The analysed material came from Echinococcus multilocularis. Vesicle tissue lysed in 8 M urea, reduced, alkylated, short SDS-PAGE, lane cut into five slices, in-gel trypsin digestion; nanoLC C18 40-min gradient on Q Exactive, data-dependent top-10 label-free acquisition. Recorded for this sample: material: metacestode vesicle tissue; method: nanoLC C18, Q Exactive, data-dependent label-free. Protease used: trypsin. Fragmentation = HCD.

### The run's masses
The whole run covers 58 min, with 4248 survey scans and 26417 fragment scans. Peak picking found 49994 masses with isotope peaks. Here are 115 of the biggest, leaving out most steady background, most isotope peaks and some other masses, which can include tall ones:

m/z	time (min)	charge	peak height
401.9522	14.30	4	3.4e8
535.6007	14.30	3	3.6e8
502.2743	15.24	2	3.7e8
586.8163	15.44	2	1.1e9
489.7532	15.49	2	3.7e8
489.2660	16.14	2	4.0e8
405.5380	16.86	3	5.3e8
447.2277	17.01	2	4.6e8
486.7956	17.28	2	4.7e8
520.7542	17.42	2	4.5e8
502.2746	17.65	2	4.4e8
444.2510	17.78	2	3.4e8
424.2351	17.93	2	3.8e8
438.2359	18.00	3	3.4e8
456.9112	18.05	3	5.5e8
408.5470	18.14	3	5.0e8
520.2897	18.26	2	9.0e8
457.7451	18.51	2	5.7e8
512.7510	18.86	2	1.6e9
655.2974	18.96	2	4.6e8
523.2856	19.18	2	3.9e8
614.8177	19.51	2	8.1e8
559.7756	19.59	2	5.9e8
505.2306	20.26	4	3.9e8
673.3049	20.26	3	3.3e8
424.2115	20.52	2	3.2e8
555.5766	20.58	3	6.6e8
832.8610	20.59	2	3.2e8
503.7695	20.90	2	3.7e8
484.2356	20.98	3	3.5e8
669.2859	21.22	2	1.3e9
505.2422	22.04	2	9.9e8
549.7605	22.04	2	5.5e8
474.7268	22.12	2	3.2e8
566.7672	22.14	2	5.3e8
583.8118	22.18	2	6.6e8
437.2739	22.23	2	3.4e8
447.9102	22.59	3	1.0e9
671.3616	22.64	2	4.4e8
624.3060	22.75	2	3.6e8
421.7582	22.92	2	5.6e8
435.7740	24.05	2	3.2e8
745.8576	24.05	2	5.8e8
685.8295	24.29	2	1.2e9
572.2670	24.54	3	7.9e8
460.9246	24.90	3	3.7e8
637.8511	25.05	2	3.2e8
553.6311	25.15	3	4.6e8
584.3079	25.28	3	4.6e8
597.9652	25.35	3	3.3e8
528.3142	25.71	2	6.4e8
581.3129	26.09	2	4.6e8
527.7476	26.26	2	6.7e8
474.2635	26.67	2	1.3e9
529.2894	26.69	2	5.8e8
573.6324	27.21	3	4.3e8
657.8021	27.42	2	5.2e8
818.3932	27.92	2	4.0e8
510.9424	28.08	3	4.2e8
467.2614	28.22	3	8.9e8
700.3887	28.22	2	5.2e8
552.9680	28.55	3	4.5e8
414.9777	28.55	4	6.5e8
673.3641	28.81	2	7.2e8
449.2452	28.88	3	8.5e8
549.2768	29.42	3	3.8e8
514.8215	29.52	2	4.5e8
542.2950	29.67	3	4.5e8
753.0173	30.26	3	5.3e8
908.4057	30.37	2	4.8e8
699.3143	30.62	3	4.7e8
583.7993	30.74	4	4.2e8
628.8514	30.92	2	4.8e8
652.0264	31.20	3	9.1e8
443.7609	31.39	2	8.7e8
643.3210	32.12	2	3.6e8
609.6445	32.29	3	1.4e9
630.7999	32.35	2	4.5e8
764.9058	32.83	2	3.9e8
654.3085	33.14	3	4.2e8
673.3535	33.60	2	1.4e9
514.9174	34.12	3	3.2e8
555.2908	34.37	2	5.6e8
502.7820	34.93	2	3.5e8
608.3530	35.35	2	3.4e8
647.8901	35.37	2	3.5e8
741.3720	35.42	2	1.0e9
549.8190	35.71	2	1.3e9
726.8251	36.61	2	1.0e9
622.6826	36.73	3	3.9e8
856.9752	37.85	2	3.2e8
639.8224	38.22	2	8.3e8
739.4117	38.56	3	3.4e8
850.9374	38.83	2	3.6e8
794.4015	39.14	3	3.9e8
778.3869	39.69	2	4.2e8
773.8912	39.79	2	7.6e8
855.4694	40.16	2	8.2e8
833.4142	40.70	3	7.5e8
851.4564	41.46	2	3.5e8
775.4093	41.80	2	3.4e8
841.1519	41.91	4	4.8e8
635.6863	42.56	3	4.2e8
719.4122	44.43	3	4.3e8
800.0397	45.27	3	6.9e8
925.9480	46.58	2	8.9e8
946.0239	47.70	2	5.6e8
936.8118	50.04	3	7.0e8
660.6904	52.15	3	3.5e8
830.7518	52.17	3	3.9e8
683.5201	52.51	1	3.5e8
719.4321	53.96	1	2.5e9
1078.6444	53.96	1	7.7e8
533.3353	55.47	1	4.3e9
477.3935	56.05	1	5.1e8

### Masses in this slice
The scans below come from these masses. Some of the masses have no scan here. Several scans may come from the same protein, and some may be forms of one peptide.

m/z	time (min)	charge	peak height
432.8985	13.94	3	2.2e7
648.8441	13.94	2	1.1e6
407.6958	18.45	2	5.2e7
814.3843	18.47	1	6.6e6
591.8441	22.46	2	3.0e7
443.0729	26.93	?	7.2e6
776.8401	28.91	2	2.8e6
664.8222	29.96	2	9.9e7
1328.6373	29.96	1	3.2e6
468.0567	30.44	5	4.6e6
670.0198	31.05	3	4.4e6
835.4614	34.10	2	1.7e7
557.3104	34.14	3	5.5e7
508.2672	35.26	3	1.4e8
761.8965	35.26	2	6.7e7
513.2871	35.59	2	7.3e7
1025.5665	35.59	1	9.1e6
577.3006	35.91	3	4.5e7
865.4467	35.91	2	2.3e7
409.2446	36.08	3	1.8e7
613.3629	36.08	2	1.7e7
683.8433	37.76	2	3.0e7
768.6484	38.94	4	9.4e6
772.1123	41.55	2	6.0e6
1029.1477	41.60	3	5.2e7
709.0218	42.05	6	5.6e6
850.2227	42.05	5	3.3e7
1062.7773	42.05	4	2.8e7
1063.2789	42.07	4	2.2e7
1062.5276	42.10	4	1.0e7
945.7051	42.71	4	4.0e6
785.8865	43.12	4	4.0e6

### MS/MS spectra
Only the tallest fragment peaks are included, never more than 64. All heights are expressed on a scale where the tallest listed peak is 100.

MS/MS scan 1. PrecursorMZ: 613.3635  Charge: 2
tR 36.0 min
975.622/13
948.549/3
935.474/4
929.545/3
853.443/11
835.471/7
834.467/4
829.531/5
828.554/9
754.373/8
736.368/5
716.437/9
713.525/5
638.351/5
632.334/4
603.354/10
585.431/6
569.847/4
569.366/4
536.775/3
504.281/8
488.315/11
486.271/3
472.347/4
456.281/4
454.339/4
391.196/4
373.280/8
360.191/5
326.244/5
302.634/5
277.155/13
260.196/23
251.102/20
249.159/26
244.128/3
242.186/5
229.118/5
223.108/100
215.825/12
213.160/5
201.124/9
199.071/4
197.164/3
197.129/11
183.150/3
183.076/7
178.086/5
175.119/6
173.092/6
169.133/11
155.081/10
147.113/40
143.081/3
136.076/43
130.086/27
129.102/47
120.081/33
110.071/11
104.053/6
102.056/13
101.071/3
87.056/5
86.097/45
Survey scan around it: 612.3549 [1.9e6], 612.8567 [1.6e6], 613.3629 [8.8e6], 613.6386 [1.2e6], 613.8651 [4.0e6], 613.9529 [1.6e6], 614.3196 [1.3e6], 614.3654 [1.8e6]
Marked peaks: 223.108: a2, 129.102: y1-H2O, 86.097: immonium L/I, 136.076: immonium Y, 147.113: y1, 120.081: immonium F, 130.086: y1-NH3, 260.196: y2, 251.102: b2, 975.622: y8, 488.315: y8²⁺, 853.443: b7, 828.554: y7, 373.280: y3, 504.281: internal FDKL, 754.373: b6, 585.431: y5, 713.525: y6, 326.244: internal LVI, 242.186: y2-H2O, 213.160: internal LV, 736.368: b6-H2O, 454.339: y4-H2O, 472.347: y4, 456.281: internal DKLV, 391.196: internal FDK, 569.847: y9²⁺, 244.128: internal DK
Suggested sequence: SYFDKLVILK
Est. probability: 99%

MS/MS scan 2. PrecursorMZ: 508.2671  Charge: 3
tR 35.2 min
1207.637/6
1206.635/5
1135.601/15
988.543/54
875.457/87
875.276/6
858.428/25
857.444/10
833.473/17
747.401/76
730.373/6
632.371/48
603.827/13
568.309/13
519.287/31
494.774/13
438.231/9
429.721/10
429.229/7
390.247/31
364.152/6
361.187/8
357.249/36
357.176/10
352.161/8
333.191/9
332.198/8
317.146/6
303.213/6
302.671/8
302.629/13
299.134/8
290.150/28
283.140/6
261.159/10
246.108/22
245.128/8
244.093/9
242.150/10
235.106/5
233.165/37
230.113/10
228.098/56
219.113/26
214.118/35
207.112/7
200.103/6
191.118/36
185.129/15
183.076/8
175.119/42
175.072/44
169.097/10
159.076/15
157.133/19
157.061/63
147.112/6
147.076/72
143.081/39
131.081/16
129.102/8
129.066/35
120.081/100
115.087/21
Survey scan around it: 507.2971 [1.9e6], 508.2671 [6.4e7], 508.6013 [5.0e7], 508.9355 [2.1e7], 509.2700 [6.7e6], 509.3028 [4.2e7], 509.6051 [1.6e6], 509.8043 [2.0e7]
Marked peaks: 120.081: immonium F, 875.457: y7, 747.401: y6, 147.076: a2, 157.061: b2-H2O, 228.098: b3-H2O, 988.543: y8, 632.371: y5, 175.072: b2, 175.119: y1, 143.081: internal AA, 233.165: internal FL-CO, 191.118: internal AF-CO, 214.118: internal AAA, 390.247: y3, 519.287: y4, 290.150: internal AAF, 219.113: internal AF, 858.428: y7-NH3, 246.108: b3, 115.087: internal AA-CO, 131.081: internal SA-CO, 1135.601: y9, 159.076: internal SA, 494.774: y8²⁺, 603.827: y10²⁺, 568.309: y9²⁺, 230.113: internal SAA, 857.444: y7-H2O, 357.176: internal LQD, 242.150: internal LQ, 429.721: y7-NH3²⁺, 261.159: internal FL, 438.231: y7²⁺, 244.093: internal QD, 361.187: internal AAAF, 332.198: internal AFL, 299.134: b4-H2O, 429.229: y7-H2O²⁺, 730.373: y6-NH3, 303.213: y2, 317.146: b4, 1207.637: y10 iso1, 1206.635: y10
Suggested sequence: SSAAAFLQDLESKR
Est. probability: 99%

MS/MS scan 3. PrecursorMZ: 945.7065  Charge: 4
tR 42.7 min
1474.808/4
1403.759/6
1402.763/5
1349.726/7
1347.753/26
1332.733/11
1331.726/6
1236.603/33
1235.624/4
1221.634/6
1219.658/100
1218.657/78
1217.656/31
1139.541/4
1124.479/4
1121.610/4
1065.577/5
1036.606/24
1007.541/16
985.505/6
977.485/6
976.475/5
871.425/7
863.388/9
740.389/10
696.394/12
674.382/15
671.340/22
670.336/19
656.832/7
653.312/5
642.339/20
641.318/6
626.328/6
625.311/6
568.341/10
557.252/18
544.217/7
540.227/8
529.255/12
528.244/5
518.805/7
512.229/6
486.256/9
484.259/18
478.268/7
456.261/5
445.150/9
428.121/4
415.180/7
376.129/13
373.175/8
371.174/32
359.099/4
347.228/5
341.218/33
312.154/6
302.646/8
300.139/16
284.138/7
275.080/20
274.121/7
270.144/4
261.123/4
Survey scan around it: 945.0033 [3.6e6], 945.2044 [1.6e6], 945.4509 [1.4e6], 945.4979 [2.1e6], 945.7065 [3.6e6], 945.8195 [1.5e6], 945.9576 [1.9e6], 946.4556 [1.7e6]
Marked peaks: 341.218: y3, 1347.753: y12, 1036.606: y9, 275.080: b2, 674.382: y12²⁺, 376.129: b3, 696.394: internal PVKELE, 568.341: y10²⁺, 445.150: b4-H2O, 518.805: y9²⁺, 544.217: b5-H2O, 312.154: internal PDV, 359.099: b3-NH3
Suggested sequence: C[+57.0215]NTSVLDEADTPQDHEFWTALPDVPVKELEPPK as its M+2 isotope
Est. probability: 60%

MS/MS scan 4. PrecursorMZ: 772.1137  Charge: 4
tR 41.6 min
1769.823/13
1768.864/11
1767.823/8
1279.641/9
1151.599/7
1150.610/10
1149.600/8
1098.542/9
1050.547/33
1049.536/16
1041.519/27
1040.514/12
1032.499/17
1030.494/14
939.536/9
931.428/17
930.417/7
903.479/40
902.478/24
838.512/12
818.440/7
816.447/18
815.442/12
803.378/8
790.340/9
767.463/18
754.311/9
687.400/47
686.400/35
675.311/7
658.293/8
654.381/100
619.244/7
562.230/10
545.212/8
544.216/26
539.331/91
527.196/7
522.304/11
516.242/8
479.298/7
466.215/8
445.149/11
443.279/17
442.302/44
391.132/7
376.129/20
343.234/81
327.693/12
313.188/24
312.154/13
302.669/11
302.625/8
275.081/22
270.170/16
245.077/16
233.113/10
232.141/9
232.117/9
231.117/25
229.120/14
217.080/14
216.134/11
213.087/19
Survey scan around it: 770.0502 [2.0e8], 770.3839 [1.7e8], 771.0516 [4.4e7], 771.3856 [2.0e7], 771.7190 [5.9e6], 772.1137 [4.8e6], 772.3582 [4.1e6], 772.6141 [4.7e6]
Marked peaks: 654.381: y6, 343.234: y3, 442.302: y4, 544.216: b5-H2O, 275.081: b2, 376.129: b3, 767.463: y7, 312.154: internal PDV, 838.512: y8, 327.693: y6²⁺, 445.149: b4-H2O, 562.230: b5, 754.311: internal PQDHEF, 790.340: b7, 658.293: b6-NH3, 675.311: b6
Suggested sequence: C[+57.0215]NTSVLDEADTPQDHEFWTALPDVPVK as its M+1 isotope
Est. probability: 90%

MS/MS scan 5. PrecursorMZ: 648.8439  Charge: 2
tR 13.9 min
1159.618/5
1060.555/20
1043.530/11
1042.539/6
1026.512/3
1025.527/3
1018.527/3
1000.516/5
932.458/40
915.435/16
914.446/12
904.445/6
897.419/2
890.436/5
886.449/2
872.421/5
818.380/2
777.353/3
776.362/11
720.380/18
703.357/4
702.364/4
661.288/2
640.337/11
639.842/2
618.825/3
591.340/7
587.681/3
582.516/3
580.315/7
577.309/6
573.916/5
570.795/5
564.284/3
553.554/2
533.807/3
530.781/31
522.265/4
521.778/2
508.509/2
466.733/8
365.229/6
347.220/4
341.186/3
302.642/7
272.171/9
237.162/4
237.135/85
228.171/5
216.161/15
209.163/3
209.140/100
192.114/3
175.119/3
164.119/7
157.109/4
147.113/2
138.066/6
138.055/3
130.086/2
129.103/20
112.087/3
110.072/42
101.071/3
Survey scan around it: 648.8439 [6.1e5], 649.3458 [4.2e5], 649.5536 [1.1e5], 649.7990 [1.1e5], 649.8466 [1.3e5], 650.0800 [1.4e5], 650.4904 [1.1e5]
Marked peaks: 209.140: a2, 237.135: b2, 110.072: immonium H, 932.458: y7, 530.781: y8²⁺, 1060.555: y8, 720.380: y5, 915.435: y7-NH3, 914.446: y7-H2O, 1043.530: y8-NH3, 640.337: parent-NH3²⁺, 272.171: y2, 466.733: y7²⁺, 580.315: y9²⁺, 591.340: y4, 577.309: b5, 365.229: b3, 1042.539: y8-H2O, 1159.618: y9, 228.171: internal VK, 157.109: y1-H2O, 347.220: b3-H2O, 522.265: y8-NH3²⁺, 702.364: y5-H2O, 703.357: y5-NH3, 175.119: y1, 112.087: immonium R-NH3, 818.380: y6-NH3, 521.778: y8-H2O²⁺, 639.842: parent-H2O²⁺
Suggested sequence: HVKPDEYRPR
Est. probability: 99%

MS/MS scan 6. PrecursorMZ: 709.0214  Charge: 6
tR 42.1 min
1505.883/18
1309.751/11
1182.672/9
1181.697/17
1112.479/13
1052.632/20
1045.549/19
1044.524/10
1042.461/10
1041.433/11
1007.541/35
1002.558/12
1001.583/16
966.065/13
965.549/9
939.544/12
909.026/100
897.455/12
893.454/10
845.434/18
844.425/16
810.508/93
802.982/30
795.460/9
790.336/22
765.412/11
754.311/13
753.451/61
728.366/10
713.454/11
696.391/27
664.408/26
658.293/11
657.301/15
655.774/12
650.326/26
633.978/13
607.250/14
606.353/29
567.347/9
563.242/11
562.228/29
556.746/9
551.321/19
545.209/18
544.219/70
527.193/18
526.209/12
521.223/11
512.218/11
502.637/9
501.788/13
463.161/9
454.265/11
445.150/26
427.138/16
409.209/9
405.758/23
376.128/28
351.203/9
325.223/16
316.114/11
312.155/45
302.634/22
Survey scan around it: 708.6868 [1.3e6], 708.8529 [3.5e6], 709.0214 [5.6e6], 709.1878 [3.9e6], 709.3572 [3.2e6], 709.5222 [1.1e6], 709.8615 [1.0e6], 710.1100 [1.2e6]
Marked peaks: 909.026: y16²⁺, 810.508: y7, 544.219: b5-H2O, 753.451: y13²⁺, 312.155: internal PDV, 802.982: y14²⁺, 562.228: b5, 606.353: y16³⁺, 376.128: b3, 696.391: internal PVKELE, 445.150: b4-H2O, 405.758: y7²⁺, 790.336: b7, 1052.632: y9, 551.321: internal PPKEV, 545.209: b5-NH3, 1505.883: y13, 1181.697: y10, 325.223: internal PVK, 657.301: b6-H2O, 607.250: internal PQDHE, 754.311: internal PQDHEF, 939.544: y8, 316.114: internal DEA, 1309.751: y11, 658.293: b6-NH3, 713.454: y6, 454.265: internal PVKE, 463.161: b4, 965.549: y17²⁺, 409.209: internal PDVP, 502.637: y13³⁺, 567.347: internal PVKEL
Suggested sequence: C[+57.0215]NTSVLDEADTPQDHEFWTALPDVPVKELEPPKEVIK as its M+2 isotope
Est. probability: 90%

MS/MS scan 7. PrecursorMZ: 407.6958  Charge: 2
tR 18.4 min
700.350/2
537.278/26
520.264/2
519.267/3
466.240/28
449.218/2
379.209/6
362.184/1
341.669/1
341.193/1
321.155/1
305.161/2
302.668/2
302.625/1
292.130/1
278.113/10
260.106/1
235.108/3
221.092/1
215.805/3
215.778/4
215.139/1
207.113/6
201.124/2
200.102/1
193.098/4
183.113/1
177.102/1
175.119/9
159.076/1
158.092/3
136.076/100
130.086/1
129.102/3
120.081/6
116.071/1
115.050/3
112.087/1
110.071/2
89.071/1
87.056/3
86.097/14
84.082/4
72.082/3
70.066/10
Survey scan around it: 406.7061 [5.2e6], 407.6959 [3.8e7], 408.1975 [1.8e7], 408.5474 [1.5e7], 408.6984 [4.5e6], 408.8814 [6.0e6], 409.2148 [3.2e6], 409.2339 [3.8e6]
Marked peaks: 136.076: immonium Y, 466.240: y4, 537.278: y5, 278.113: b3, 175.119: y1, 207.113: internal YA-CO, 379.209: y3, 120.081: immonium F, 193.098: internal GY-CO, 87.056: a2, 115.050: b2, 519.267: y5-H2O, 158.092: y1-NH3, 235.108: internal YA, 449.218: y4-NH3, 305.161: y2-NH3, 221.092: internal GY, 362.184: y3-NH3, 341.669: y6-H2O²⁺, 292.130: internal GYA, 112.087: immonium R-NH3, 159.076: internal AS, 260.106: b3-H2O
Suggested sequence: GGYASGFR
Est. probability: 99%

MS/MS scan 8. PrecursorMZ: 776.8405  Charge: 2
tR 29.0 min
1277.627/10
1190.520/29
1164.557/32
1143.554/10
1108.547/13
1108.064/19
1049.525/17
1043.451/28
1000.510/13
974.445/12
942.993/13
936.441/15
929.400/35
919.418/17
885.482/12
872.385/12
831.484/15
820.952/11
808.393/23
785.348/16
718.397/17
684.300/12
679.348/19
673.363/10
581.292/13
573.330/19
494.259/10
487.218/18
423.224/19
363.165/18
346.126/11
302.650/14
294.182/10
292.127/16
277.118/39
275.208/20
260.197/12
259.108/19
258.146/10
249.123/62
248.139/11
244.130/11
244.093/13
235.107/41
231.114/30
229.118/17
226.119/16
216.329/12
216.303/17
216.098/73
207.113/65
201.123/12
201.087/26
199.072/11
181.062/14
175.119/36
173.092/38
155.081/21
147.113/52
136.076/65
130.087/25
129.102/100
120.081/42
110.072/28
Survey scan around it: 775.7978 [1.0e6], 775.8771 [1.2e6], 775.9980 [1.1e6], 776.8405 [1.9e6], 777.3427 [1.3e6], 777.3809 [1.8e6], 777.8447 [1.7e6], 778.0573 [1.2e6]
Marked peaks: 129.102: y1-H2O, 207.113: a2, 136.076: immonium Y, 147.113: y1, 120.081: immonium F, 235.107: b2, 929.400: y9, 1190.520: y11, 1043.451: y10, 130.087: y1-NH3, 423.224: y3, 363.165: b3, 785.348: y7, 581.292: y5, 684.300: y6, 872.385: y8, 258.146: y2-H2O, 494.259: y4
Suggested sequence: AYQFNGSTCSAFEK
Est. probability: 99%

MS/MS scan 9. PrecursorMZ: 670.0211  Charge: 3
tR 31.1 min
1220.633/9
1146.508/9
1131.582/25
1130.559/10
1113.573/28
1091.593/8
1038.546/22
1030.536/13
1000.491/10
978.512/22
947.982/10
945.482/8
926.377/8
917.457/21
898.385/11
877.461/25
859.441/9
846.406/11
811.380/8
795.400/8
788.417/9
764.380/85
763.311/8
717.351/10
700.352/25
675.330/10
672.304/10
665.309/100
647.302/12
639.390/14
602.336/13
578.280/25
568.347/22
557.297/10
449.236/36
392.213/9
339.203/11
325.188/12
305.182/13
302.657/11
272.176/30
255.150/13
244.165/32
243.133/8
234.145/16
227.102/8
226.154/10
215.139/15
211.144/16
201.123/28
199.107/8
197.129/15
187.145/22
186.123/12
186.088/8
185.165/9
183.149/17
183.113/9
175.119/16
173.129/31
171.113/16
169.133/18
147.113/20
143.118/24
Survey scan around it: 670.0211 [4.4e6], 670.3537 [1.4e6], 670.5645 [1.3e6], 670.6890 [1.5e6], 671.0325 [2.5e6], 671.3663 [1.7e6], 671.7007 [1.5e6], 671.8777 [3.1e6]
Marked peaks: 665.309: y7, 764.380: y8, 449.236: y5, 173.129: a2, 1113.573: b11-H2O, 201.123: b2, 877.461: y9, 1131.582: b11, 578.280: y6, 187.145: internal LT-CO, 978.512: y10, 917.457: b9, 147.113: y1, 234.145: y2, 197.129: internal LT-H2O, 215.139: internal LT, 305.182: y3, 1030.536: b10, 186.123: internal GK, 647.302: y7-H2O, 675.330: b7, 947.982: y19²⁺, 557.297: b11-H2O²⁺, 788.417: b8, 1220.633: y12, 859.441: y9-H2O, 183.113: b2-H2O, 392.213: y4, 243.133: internal LE, 1091.593: y11
Suggested sequence: LSDSSGKLELTIVSEGSASK
Est. probability: 99%
Probable second peptide in the scan: GRPEYC[+57.0215]YPVNFYGQVEDAGNGKR [z=4] - 175.119: y1, 602.336: y6, 846.406: y8, 926.377: b7, 1130.559: y11

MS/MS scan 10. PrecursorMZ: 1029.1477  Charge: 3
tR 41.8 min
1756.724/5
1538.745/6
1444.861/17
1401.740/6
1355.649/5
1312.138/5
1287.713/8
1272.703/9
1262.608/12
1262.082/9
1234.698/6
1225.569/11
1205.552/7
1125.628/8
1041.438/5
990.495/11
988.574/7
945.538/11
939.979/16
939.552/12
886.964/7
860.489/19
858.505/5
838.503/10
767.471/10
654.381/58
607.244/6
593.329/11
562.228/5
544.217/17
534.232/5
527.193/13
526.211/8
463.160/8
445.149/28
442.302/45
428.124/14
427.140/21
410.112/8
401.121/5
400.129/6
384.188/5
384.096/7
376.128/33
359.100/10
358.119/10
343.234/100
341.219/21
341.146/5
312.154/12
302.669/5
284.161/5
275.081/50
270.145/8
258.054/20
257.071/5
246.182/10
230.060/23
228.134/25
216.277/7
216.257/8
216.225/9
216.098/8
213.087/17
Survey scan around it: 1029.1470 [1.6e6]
Marked peaks: 343.234: y3, 654.381: y6, 275.081: b2, 442.302: y4, 376.128: b3, 445.149: b4-H2O, 258.054: b2-NH3, 213.087: internal PD, 544.217: b5-H2O, 939.979: y16²⁺, 939.552: y9, 312.154: internal PDV, 990.495: y17²⁺, 246.182: y2, 359.100: b3-NH3, 358.119: b3-H2O, 767.471: y7, 838.503: y8, 1272.703: y11, 463.160: b4, 1125.628: y10, 216.098: internal NT, 1205.552: y21²⁺, 1401.740: y12, 607.244: internal PQDHE, 257.071: b2-H2O, 534.232: a5, 341.146: internal PQD, 562.228: b5
Suggested sequence: C[+57.0215]NTSVLDEADTPQDHEFWTALPDVPVK as its M+1 isotope
Est. probability: 99%

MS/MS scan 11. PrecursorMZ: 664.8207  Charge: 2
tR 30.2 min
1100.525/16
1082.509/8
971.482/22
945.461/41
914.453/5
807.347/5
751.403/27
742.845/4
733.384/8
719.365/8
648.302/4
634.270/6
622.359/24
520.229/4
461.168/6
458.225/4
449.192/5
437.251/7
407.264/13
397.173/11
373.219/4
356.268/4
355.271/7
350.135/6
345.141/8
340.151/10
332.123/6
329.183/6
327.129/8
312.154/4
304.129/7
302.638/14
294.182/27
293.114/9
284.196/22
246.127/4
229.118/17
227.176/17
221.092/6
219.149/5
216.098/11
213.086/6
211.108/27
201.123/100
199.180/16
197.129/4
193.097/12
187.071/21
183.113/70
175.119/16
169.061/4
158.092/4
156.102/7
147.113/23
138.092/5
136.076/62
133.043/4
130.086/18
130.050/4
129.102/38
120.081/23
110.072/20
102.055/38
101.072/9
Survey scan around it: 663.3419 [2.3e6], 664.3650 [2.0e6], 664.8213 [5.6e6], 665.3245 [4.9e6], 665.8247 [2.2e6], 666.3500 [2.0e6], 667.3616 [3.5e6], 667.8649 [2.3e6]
Marked peaks: 201.123: a2, 136.076: immonium Y, 129.102: y1-H2O, 102.055: a1, 294.182: y2, 751.403: y6, 211.108: b2-H2O, 622.359: y5, 120.081: immonium F, 147.113: y1, 971.482: y8, 187.071: internal EG, 130.086: y1-NH3, 229.118: b2, 1100.525: y9, 407.264: y3, 193.097: internal GY-CO, 397.173: b4-H2O, 216.098: internal SQ, 340.151: b3-H2O, 101.072: immonium Q, 293.114: internal YE, 327.129: internal ESQ-H2O, 345.141: internal ESQ, 1082.509: y9-H2O, 733.384: y6-H2O, 332.123: internal EGY-H2O, 350.135: internal EGY, 329.183: internal SQL, 221.092: internal GY, 914.453: y7, 169.061: internal EG-H2O, 458.225: internal ESQL
Suggested sequence: EVEGYESQLFK
Est. probability: 99%

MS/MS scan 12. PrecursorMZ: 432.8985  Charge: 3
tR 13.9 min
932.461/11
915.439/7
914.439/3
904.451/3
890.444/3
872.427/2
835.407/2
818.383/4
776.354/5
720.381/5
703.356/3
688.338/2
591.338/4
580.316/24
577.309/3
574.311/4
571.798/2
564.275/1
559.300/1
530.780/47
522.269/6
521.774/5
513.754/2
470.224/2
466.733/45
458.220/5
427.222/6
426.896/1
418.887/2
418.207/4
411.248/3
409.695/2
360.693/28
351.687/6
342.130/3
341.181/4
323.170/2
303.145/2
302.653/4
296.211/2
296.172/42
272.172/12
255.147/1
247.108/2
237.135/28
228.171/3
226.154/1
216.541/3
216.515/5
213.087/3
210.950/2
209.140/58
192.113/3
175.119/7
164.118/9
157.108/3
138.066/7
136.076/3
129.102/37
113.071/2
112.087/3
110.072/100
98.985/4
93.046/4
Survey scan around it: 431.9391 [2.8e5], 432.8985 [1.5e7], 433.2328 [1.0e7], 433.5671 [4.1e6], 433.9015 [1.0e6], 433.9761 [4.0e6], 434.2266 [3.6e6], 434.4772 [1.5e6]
Same neutral mass as scan 5, at another charge and at about the same time. Shared peaks include that scan's y1, y2, y4, y5, y7, y7²⁺, y8²⁺ and y9²⁺.
Marked peaks: 110.072: immonium H, 209.140: a2, 530.780: y8²⁺, 466.733: y7²⁺, 296.172: y4²⁺, 360.693: y5²⁺, 237.135: b2, 580.316: y9²⁺, 272.172: y2, 932.461: y7, 915.439: y7-NH3, 175.119: y1, 522.269: y8-NH3²⁺, 351.687: y5-H2O²⁺, 427.222: parent-NH3³⁺, 458.220: y7-NH3²⁺, 720.381: y5, 521.774: y8-H2O²⁺, 418.207: y6²⁺, 818.383: y6-NH3, 341.181: internal KPD, 574.311: y4-NH3, 591.338: y4, 112.087: immonium R-NH3, 411.248: y3-NH3, 577.309: b5, 136.076: immonium Y, 703.356: y5-NH3, 342.130: internal PDE, 213.087: internal PD, 157.108: y1-H2O, 228.171: internal VK, 835.407: y6, 470.224: internal KPDE, 409.695: y6-NH3²⁺, 571.798: y9-NH3²⁺, 688.338: b6-H2O, 226.154: internal KP, 426.896: parent-H2O³⁺, 255.147: y2-NH3, 559.300: b5-H2O
Suggested sequence: HVKPDEYRPR
Est. probability: 99%

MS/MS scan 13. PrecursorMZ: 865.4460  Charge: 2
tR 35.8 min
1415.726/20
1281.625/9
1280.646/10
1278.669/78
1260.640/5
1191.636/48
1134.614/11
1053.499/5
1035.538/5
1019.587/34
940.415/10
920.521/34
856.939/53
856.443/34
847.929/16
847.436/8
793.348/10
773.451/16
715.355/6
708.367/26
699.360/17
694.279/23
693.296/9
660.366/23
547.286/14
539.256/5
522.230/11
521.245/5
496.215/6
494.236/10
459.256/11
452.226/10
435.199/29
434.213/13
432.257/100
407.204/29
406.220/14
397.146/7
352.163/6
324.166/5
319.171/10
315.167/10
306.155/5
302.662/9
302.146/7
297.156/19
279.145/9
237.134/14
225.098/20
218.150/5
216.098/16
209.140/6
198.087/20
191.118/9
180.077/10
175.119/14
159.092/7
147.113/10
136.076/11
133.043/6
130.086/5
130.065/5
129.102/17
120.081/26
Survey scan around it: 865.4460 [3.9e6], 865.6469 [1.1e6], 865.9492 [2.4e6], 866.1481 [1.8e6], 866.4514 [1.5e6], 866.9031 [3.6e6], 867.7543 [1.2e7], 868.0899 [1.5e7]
Marked peaks: 432.257: y4, 1278.669: y12, 856.939: parent-NH3²⁺, 1191.636: y11, 856.443: parent-H2O²⁺, 920.521: y8, 1019.587: y9, 435.199: b4-NH3, 708.367: y13²⁺, 120.081: immonium F, 694.279: b7-NH3, 660.366: y6, 225.098: internal HS, 198.087: b2-H2O, 1415.726: y13, 297.156: b3-H2O, 699.360: y13-H2O²⁺, 216.098: b2, 773.451: y7, 175.119: y1, 237.134: internal VH, 547.286: y5, 434.213: b4-H2O, 522.230: b5-NH3, 1134.614: y10, 319.171: y3, 452.226: b4, 793.348: b8-NH3, 315.167: b3, 940.415: b9-NH3, 693.296: b7-H2O, 397.146: internal HSGD, 302.146: y3-NH3, 209.140: internal VH-CO, 539.256: b5, 306.155: internal SVH-H2O, 1053.499: b10-NH3, 521.245: b5-H2O, 324.166: internal SVH
Suggested sequence: QSVHSGDVFILDLGSR
Est. probability: 99%

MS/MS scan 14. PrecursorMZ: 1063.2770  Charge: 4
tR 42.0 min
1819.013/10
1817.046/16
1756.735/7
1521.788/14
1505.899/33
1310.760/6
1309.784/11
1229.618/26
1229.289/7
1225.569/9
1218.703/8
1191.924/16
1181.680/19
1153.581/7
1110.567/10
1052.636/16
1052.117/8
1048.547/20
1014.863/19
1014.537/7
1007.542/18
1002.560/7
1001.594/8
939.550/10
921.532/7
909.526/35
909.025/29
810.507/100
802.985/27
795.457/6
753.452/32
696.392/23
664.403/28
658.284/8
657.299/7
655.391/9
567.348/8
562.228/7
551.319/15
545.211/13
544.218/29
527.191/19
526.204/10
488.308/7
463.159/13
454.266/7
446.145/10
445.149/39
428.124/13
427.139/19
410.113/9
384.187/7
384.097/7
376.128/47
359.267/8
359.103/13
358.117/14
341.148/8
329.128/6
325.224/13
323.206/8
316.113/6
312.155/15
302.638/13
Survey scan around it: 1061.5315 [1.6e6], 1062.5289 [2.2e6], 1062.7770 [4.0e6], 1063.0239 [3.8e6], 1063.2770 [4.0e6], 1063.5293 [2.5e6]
Marked peaks: 810.507: y7, 376.128: b3, 445.149: b4-H2O, 909.526: y16²⁺ iso1, 1505.899: y13, 753.452: y13²⁺, 544.218: b5-H2O, 909.025: y16²⁺, 664.403: internal PPKEVI, 802.985: y14²⁺, 1229.618: y32³⁺ iso1, 696.392: internal PVKELE, 1014.863: y26³⁺ iso1, 1181.680: y10, 1052.636: y9, 1817.046: y16, 312.155: internal PDV, 551.319: internal PPKEV, 358.117: b3-H2O, 325.224: internal PVK, 359.103: b3-NH3, 463.159: b4, 1309.784: y11, 939.550: y8, 655.391: y11²⁺, 323.206: internal PPK, 567.348: internal PVKEL, 658.284: b6-NH3, 359.267: y3, 341.148: internal PQD, 454.266: internal PVKE, 488.308: y4, 657.299: b6-H2O, 562.228: b5, 1229.289: y32³⁺, 921.532: y8-H2O, 1014.537: y26³⁺, 316.113: internal DEA
Suggested sequence: C[+57.0215]NTSVLDEADTPQDHEFWTALPDVPVKELEPPKEVIK as its M+3 isotope
Est. probability: 65%
Also possible: C[+57.0215]NTSVLDEADTPQ[+0.9840]DHEFWTALPDVPVKELEPPKEVIK as its M+2 isotope - 25%
The extra dalton could be deamidation or an isotope peak.

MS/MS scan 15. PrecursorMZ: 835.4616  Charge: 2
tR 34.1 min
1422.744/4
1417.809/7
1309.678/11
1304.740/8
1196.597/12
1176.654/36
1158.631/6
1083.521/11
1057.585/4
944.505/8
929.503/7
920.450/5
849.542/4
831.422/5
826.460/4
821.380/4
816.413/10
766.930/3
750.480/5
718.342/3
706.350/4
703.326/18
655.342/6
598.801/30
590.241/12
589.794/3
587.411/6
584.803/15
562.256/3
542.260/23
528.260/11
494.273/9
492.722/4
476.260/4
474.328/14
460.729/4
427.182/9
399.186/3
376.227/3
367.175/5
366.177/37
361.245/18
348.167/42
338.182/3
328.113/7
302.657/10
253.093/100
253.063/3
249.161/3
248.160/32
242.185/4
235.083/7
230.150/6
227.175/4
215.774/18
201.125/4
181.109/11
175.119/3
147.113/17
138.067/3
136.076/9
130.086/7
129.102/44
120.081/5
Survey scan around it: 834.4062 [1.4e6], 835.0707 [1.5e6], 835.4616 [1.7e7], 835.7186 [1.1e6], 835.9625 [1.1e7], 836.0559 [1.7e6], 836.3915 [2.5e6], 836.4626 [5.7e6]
Marked peaks: 253.093: b2, 129.102: y1-H2O, 348.167: b3-H2O, 366.177: b3, 1176.654: y10, 248.160: y2, 598.801: b10²⁺, 542.260: b9²⁺, 361.245: y3, 703.326: internal PDDVYI, 147.113: y1, 474.328: y4, 590.241: internal PDDVY, 1196.597: b10, 1083.521: b9, 1309.678: b11, 136.076: immonium Y, 494.273: b4, 427.182: internal PDDV, 1304.740: y11, 130.086: y1-NH3, 235.083: b2-H2O, 328.113: internal PDD, 1417.809: y12, 655.342: b11²⁺, 1158.631: y10-H2O, 230.150: y2-H2O, 587.411: y5, 920.450: b8, 750.480: y6, 1422.744: b12, 242.185: internal IK, 849.542: y7, 821.380: b7, 826.460: parent-H2O²⁺, 476.260: b4-H2O, 227.175: internal II, 706.350: b6, 460.729: b8²⁺, 766.930: y13²⁺, 589.794: b10-H2O²⁺, 338.182: a3
Suggested sequence: HDIKPDDVYIILTK
Est. probability: 99%

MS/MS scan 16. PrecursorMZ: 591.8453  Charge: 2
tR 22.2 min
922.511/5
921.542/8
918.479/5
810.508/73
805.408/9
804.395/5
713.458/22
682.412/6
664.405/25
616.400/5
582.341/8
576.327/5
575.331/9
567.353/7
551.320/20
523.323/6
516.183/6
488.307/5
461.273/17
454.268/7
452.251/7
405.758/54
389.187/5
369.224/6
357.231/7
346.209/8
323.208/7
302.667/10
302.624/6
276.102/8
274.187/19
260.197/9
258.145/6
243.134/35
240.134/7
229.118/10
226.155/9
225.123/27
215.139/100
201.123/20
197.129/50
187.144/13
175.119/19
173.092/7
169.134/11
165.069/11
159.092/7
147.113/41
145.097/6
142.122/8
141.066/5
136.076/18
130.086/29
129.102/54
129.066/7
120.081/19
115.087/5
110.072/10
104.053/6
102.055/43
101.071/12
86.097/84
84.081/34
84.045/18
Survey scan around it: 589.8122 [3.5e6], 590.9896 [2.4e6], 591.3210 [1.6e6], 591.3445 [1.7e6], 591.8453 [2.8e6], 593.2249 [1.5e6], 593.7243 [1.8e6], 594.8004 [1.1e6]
Marked peaks: 215.139: a2, 86.097: immonium L/I, 810.508: y7, 129.102: y1-H2O, 405.758: y7²⁺, 102.055: a1, 147.113: y1, 243.134: b2, 84.081: immonium K-NH3, 130.086: y1-NH3, 225.123: b2-H2O, 664.405: internal PPKEVI, 713.458: y6, 551.320: internal PPKEV, 201.123: internal EV-CO, 84.045: immonium E-H2O, 461.273: y8-H2O²⁺, 229.118: internal EV, 226.155: internal PK, 260.197: y2, 805.408: b7-H2O, 921.542: y8-H2O, 582.341: parent-H2O²⁺, 323.208: internal PPK, 567.353: internal PKEVI, 357.231: y6²⁺, 454.268: internal PKEV, 452.251: internal EPPK, 240.134: internal KE-H2O, 258.145: internal KE, 488.307: y4, 616.400: y5
Suggested sequence: ELEPPKEVIK as its M+1 isotope
Est. probability: 99%

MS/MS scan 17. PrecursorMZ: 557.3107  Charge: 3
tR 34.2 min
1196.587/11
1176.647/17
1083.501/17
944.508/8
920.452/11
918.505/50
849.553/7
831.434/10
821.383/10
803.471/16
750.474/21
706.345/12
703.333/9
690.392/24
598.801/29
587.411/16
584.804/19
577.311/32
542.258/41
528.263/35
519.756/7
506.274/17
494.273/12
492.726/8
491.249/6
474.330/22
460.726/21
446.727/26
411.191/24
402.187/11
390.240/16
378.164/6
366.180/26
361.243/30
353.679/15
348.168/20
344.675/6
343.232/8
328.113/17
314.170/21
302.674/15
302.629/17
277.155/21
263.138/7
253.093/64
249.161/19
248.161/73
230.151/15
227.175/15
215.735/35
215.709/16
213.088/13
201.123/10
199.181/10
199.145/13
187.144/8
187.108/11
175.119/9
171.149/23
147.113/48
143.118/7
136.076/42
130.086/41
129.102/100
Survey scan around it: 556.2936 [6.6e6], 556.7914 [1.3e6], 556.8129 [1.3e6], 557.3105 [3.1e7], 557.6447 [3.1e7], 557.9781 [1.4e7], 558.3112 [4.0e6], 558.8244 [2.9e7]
Same neutral mass as scan 15, in a different charge state and at about the same time. Shared peaks include that scan's y1, y2, y3, y4, y5, y6, y7 and y10.
Marked peaks: 129.102: y1-H2O, 248.161: y2, 253.093: b2, 147.113: y1, 136.076: immonium Y, 130.086: y1-NH3, 542.258: b9²⁺, 361.243: y3, 598.801: b10²⁺, 366.180: b3, 411.191: b7²⁺, 474.330: y4, 460.726: b8²⁺, 277.155: internal YI, 750.474: y6, 348.168: b3-H2O, 249.161: internal YI-CO, 328.113: internal PDD, 1083.501: b9, 1176.647: y10, 587.411: y5, 390.240: internal YII, 353.679: b6²⁺, 227.175: internal II, 230.151: y2-H2O, 213.088: internal PD, 494.273: b4, 706.345: b6, 402.187: b7-H2O²⁺, 1196.587: b10, 920.452: b8, 199.181: internal II-CO, 821.383: b7, 703.333: internal PDDVYI, 343.232: y3-H2O, 849.553: y7, 263.138: internal VY, 378.164: internal DVY, 491.249: internal DVYI, 344.675: b6-H2O²⁺
Suggested sequence: HDIKPDDVYIILTK
Est. probability: 99%

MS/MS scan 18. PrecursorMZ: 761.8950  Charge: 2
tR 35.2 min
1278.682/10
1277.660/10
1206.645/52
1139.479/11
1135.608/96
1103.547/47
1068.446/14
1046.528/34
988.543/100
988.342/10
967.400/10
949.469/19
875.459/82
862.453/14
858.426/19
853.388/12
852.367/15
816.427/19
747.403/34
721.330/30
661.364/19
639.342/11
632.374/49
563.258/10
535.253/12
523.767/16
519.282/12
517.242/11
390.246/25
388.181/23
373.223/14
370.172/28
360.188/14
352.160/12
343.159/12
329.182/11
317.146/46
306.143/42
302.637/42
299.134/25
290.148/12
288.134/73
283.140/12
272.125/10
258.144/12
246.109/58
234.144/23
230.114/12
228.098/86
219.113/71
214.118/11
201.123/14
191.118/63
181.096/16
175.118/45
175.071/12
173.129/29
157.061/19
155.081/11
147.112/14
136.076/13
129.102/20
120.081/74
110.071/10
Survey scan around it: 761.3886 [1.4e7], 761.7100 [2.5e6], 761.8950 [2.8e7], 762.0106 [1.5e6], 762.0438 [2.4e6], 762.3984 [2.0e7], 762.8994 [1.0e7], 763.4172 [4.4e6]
The same neutral mass as scan 2, at another charge and at about the same time. The peaks in common include scan 2's y3, y4, y5, y6, y7, y8, y9 and y10.
Marked peaks: 988.543: y8, 1135.608: y9, 228.098: b3-H2O, 875.459: y7, 120.081: immonium F, 219.113: internal AF, 191.118: internal AF-CO, 246.109: b3, 1206.645: y10, 632.374: y5, 317.146: b4, 175.118: y1, 747.403: y6, 370.172: b5-H2O, 299.134: b4-H2O, 390.246: y3, 388.181: b5, 858.426: y7-NH3, 157.061: b2-H2O, 360.188: a5, 373.223: y3-NH3, 230.114: internal SAA, 290.148: internal AAF, 535.253: b6, 519.282: y4, 175.071: b2, 517.242: b6-H2O, 639.342: y11²⁺, 214.118: internal AAA
Suggested sequence: SSAAAFLQDLESKR
Est. probability: 99%

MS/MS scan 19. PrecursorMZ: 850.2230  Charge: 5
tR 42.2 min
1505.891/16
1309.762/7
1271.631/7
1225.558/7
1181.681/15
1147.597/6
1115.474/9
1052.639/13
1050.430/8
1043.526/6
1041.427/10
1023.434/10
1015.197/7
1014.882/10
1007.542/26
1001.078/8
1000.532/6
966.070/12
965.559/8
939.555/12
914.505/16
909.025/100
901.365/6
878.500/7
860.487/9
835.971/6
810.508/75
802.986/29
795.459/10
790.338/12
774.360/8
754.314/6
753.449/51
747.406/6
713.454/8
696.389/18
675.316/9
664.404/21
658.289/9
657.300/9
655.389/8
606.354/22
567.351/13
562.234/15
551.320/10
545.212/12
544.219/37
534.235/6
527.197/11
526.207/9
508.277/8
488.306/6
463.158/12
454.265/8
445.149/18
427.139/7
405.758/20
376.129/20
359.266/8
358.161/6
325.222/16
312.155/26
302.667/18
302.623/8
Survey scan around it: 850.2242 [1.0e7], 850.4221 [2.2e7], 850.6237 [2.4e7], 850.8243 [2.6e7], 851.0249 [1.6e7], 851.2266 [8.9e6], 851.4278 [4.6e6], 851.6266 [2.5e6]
Marked peaks: 909.025: y16²⁺, 810.508: y7, 753.449: y13²⁺, 544.219: b5-H2O, 802.986: y14²⁺, 312.155: internal PDV, 606.354: y16³⁺, 664.404: internal PPKEVI, 376.129: b3, 405.758: y7²⁺, 445.149: b4-H2O, 696.389: internal PVKELE, 1505.891: y13, 325.222: internal PVK, 1181.681: y10, 562.234: b5, 1052.639: y9, 567.351: internal PVKEL, 939.555: y8, 790.338: b7, 545.212: b5-NH3, 463.158: b4, 551.320: internal PPKEV, 675.316: b6, 657.300: b6-H2O, 658.289: b6-NH3, 1115.474: b19-NH3²⁺, 860.487: y15²⁺, 655.389: y11²⁺, 965.559: y17²⁺, 508.277: internal PDVPV, 454.265: internal PVKE, 1001.078: y18²⁺, 359.266: y3, 713.454: y6, 1309.762: y11, 754.314: internal PQDHEF, 488.306: y4, 358.161: internal LDE, 901.365: b8-H2O, 534.235: a5
Suggested sequence: C[+57.0215]NTSVLDEADTPQDHEFWTALPDVPVKELEPPKEVIK
Est. probability: 99%

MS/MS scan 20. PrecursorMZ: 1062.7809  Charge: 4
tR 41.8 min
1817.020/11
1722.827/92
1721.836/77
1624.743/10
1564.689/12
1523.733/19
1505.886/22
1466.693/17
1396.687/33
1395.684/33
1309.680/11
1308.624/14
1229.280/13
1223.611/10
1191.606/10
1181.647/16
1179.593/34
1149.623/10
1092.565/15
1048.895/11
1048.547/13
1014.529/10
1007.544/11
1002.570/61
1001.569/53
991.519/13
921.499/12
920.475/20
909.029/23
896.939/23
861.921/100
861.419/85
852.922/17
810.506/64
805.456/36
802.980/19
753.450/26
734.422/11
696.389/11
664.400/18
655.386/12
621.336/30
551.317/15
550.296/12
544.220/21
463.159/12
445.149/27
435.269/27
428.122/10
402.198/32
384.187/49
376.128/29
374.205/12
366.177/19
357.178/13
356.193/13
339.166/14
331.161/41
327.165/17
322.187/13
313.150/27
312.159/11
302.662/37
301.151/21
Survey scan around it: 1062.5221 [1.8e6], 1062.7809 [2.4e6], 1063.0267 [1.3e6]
Marked peaks: 810.506: y7, 376.128: b3, 445.149: b4-H2O, 753.450: y13²⁺, 909.029: y16²⁺, 1505.886: y13, 544.220: b5-H2O, 802.980: y14²⁺, 1229.280: y32³⁺, 463.159: b4, 655.386: y11²⁺, 1817.020: y16, 1014.529: y26³⁺, 1191.606: y31³⁺
Suggested sequence: C[+57.0215]NTSVLDEADTPQDHEFWTALPDVPVKELEPPKEVIK as its M+1 isotope
Est. probability: 90%

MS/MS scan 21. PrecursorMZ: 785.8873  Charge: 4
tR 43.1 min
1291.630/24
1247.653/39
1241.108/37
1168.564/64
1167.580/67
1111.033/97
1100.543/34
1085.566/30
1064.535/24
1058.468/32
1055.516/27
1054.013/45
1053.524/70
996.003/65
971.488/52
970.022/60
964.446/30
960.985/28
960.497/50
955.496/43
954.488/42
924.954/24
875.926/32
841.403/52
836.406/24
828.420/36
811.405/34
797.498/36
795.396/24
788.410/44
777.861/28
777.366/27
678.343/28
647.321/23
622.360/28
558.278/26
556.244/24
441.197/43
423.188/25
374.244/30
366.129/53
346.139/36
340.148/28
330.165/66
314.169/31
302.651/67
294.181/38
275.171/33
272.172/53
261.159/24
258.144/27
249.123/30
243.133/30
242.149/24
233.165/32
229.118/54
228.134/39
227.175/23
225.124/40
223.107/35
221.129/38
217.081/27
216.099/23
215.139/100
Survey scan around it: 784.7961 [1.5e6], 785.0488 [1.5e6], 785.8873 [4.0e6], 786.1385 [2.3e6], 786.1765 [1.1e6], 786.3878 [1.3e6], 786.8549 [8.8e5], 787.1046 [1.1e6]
Marked peaks: 1111.033: y19²⁺, 1053.524: y18²⁺, 1167.580: y20²⁺, 330.165: b3, 996.003: y17²⁺, 971.488: y8, 960.497: y16²⁺, 294.181: y2, 1241.108: y21²⁺, 811.405: y13²⁺, 1100.543: y9, 622.360: y5, 558.278: b5, 924.954: y15²⁺, 242.149: internal AAV, 1291.630: b12
Suggested sequence: TVELDTFLDDAAVQHREVEGYESQLFK as its M+1 isotope
Est. probability: 99%

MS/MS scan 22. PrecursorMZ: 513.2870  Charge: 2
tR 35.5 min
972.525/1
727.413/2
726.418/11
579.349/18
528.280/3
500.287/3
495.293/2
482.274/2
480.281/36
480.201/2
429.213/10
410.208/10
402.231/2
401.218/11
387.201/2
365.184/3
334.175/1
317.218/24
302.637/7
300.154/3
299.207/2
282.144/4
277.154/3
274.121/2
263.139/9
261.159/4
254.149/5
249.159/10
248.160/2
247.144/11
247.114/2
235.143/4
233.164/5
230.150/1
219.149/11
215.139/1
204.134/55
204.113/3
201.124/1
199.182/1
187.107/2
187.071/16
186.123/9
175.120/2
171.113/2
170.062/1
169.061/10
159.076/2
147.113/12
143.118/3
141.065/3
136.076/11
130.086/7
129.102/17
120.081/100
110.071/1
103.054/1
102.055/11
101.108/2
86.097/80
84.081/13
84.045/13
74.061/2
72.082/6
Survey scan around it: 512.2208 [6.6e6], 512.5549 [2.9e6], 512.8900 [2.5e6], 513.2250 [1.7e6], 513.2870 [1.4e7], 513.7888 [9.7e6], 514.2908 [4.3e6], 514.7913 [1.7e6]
Marked peaks: 120.081: immonium F, 86.097: immonium L/I, 204.134: y2, 480.281: y4, 317.218: y3, 579.349: y5, 129.102: y1-H2O, 187.071: b2, 84.081: immonium K-NH3, 84.045: immonium E-H2O, 147.113: y1, 102.055: a1, 247.144: internal FV, 726.418: y6, 136.076: immonium Y, 219.149: internal FV-CO, 410.208: internal FVY, 429.213: b4-H2O, 169.061: b2-H2O, 249.159: internal YI-CO, 263.139: internal VY, 186.123: y2-H2O, 130.086: y1-NH3, 72.082: immonium V, 233.164: internal LF-CO, 261.159: internal LF, 282.144: b3-H2O, 235.143: internal VY-CO, 277.154: internal YI, 300.154: b3, 143.118: internal GL-CO, 528.280: b5-H2O, 187.107: y2-NH3, 171.113: internal GL, 299.207: y3-H2O, 101.108: immonium K, 159.076: a2, 334.175: internal YIG, 170.062: b2-H2O iso1
Suggested sequence: EGLFVYIGK
Est. probability: 99%

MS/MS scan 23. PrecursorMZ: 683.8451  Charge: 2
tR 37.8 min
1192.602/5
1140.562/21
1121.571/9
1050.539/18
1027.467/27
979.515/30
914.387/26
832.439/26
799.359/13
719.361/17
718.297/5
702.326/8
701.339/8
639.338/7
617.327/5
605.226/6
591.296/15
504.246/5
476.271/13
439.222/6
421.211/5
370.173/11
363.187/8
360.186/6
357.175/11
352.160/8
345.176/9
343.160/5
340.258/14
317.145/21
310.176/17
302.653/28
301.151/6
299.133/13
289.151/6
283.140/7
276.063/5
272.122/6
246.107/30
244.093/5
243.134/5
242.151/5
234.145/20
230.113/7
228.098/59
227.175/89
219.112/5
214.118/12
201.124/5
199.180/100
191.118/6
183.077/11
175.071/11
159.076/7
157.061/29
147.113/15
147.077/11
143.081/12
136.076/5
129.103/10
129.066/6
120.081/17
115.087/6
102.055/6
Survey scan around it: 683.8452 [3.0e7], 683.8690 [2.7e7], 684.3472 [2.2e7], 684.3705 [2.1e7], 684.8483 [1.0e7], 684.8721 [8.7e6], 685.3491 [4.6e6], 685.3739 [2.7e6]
Compared with scan 18, the neutral mass is about 156.10 Da lighter. Recurring here: scan 18's b2, b3 and b4. Moved by the same mass: scan 18's y3 to 234.145 (y2 here), y4 to 363.187 (y3 here), y5 to 476.271 (y4 here), y6 to 591.296 (y5 here), y7 to 719.361 (y6 here).
Marked peaks: 228.098: b3-H2O, 246.107: b3, 979.515: y8, 157.061: b2-H2O, 832.439: y7, 317.145: b4, 234.145: y2, 1050.539: y9, 719.361: y6, 120.081: immonium F, 591.296: y5, 147.113: y1, 299.133: b4-H2O, 476.271: y4, 143.081: internal AA, 214.118: internal AAA, 357.175: internal LQD, 147.077: a2, 175.071: b2, 370.173: b5-H2O, 129.103: y1-H2O, 345.176: y3-H2O, 1121.571: y10, 701.339: y6-H2O, 702.326: y6-NH3, 363.187: y3, 159.076: internal SA, 230.113: internal SAA, 191.118: internal AF-CO, 289.151: a4, 115.087: internal AA-CO, 301.151: internal SAAA, 102.055: immonium E, 360.186: y6²⁺, 243.134: internal LE, 244.093: internal QD, 1192.602: y11, 242.151: internal LQ, 504.246: internal FLQD, 219.112: internal AF
Suggested sequence: SSAAAFLQDLESK
Est. probability: 99%
Probable second peptide in the scan: ILLLDC[+57.0215]SLEYK [z=2] - 227.175: b2, 310.176: y2, 340.258: b3, 439.222: y3, 639.338: y5, 799.359: y6, 914.387: y7, 1140.562: y9

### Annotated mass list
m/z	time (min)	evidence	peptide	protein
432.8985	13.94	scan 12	HVKPDEYRPR	Actin modulator protein (A0A068Y8T5)
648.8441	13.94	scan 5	HVKPDEYRPR	Actin modulator protein (A0A068Y8T5)
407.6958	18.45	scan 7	GGYASGFR	Actin modulator protein (A0A068Y8T5)
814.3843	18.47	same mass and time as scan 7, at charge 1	GGYASGFR	Actin modulator protein (A0A068Y8T5)
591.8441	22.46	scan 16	ELEPPKEVIK as its M+1 isotope	Actin modulator protein (A0A068Y8T5)
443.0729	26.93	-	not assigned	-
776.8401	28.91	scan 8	AYQFNGSTCSAFEK	Actin modulator protein (A0A068Y8T5)
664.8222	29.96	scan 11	EVEGYESQLFK	Actin modulator protein (A0A068Y8T5)
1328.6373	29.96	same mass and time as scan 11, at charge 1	EVEGYESQLFK	Actin modulator protein (A0A068Y8T5)
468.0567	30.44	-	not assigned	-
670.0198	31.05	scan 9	LSDSSGKLELTIVSEGSASK	Actin modulator protein (A0A068Y8T5)
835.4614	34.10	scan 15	HDIKPDDVYIILTK	Actin modulator protein (A0A068Y8T5)
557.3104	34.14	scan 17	HDIKPDDVYIILTK	Actin modulator protein (A0A068Y8T5)
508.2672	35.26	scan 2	SSAAAFLQDLESKR	Actin modulator protein (A0A068Y8T5)
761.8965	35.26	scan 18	SSAAAFLQDLESKR	Actin modulator protein (A0A068Y8T5)
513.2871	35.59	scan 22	EGLFVYIGK	Actin modulator protein (A0A068Y8T5)
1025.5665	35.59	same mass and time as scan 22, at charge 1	EGLFVYIGK	Actin modulator protein (A0A068Y8T5)
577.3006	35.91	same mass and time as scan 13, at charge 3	QSVHSGDVFILDLGSR	Actin modulator protein (A0A068Y8T5)
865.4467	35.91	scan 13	QSVHSGDVFILDLGSR	Actin modulator protein (A0A068Y8T5)
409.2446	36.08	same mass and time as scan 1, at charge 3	SYFDKLVILK	Actin modulator protein (A0A068Y8T5)
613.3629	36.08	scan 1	SYFDKLVILK	Actin modulator protein (A0A068Y8T5)
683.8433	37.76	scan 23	SSAAAFLQDLESK	Actin modulator protein (A0A068Y8T5)
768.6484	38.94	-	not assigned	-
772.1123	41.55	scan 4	C[+57.0215]NTSVLDEADTPQDHEFWTALPDVPVK as its M+1 isotope	Actin modulator protein (A0A068Y8T5)
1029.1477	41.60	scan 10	C[+57.0215]NTSVLDEADTPQDHEFWTALPDVPVK as its M+1 isotope	Actin modulator protein (A0A068Y8T5)
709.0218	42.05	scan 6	C[+57.0215]NTSVLDEADTPQDHEFWTALPDVPVKELEPPKEVIK as its M+2 isotope	Actin modulator protein (A0A068Y8T5)
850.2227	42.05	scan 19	C[+57.0215]NTSVLDEADTPQDHEFWTALPDVPVKELEPPKEVIK	Actin modulator protein (A0A068Y8T5)
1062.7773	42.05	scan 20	C[+57.0215]NTSVLDEADTPQDHEFWTALPDVPVKELEPPKEVIK as its M+1 isotope	Actin modulator protein (A0A068Y8T5)
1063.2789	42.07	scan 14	C[+57.0215]NTSVLDEADTPQDHEFWTALPDVPVKELEPPKEVIK as its M+3 isotope (uncertain)	Actin modulator protein (A0A068Y8T5)
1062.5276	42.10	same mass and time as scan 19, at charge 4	C[+57.0215]NTSVLDEADTPQDHEFWTALPDVPVKELEPPKEVIK	Actin modulator protein (A0A068Y8T5)
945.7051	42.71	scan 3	C[+57.0215]NTSVLDEADTPQDHEFWTALPDVPVKELEPPK as its M+2 isotope (uncertain)	Actin modulator protein (A0A068Y8T5), if the peptide is right
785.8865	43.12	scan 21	TVELDTFLDDAAVQHREVEGYESQLFK as its M+1 isotope	Actin modulator protein (A0A068Y8T5)

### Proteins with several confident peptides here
- Scans 1, 2, 4, 5, 6, 7, 8, 9, 10, 11, 12, 13, 14, 15, 16, 17, 18, 19, 20, 21, 22 and 23: 15 peptides of Actin modulator protein (EmuJ_000882500, A0A068Y8T5). These scans cover residues 157-211, 232-275, 279-315 and 320-362 of its 408 residues. Scan 3 may belong here too.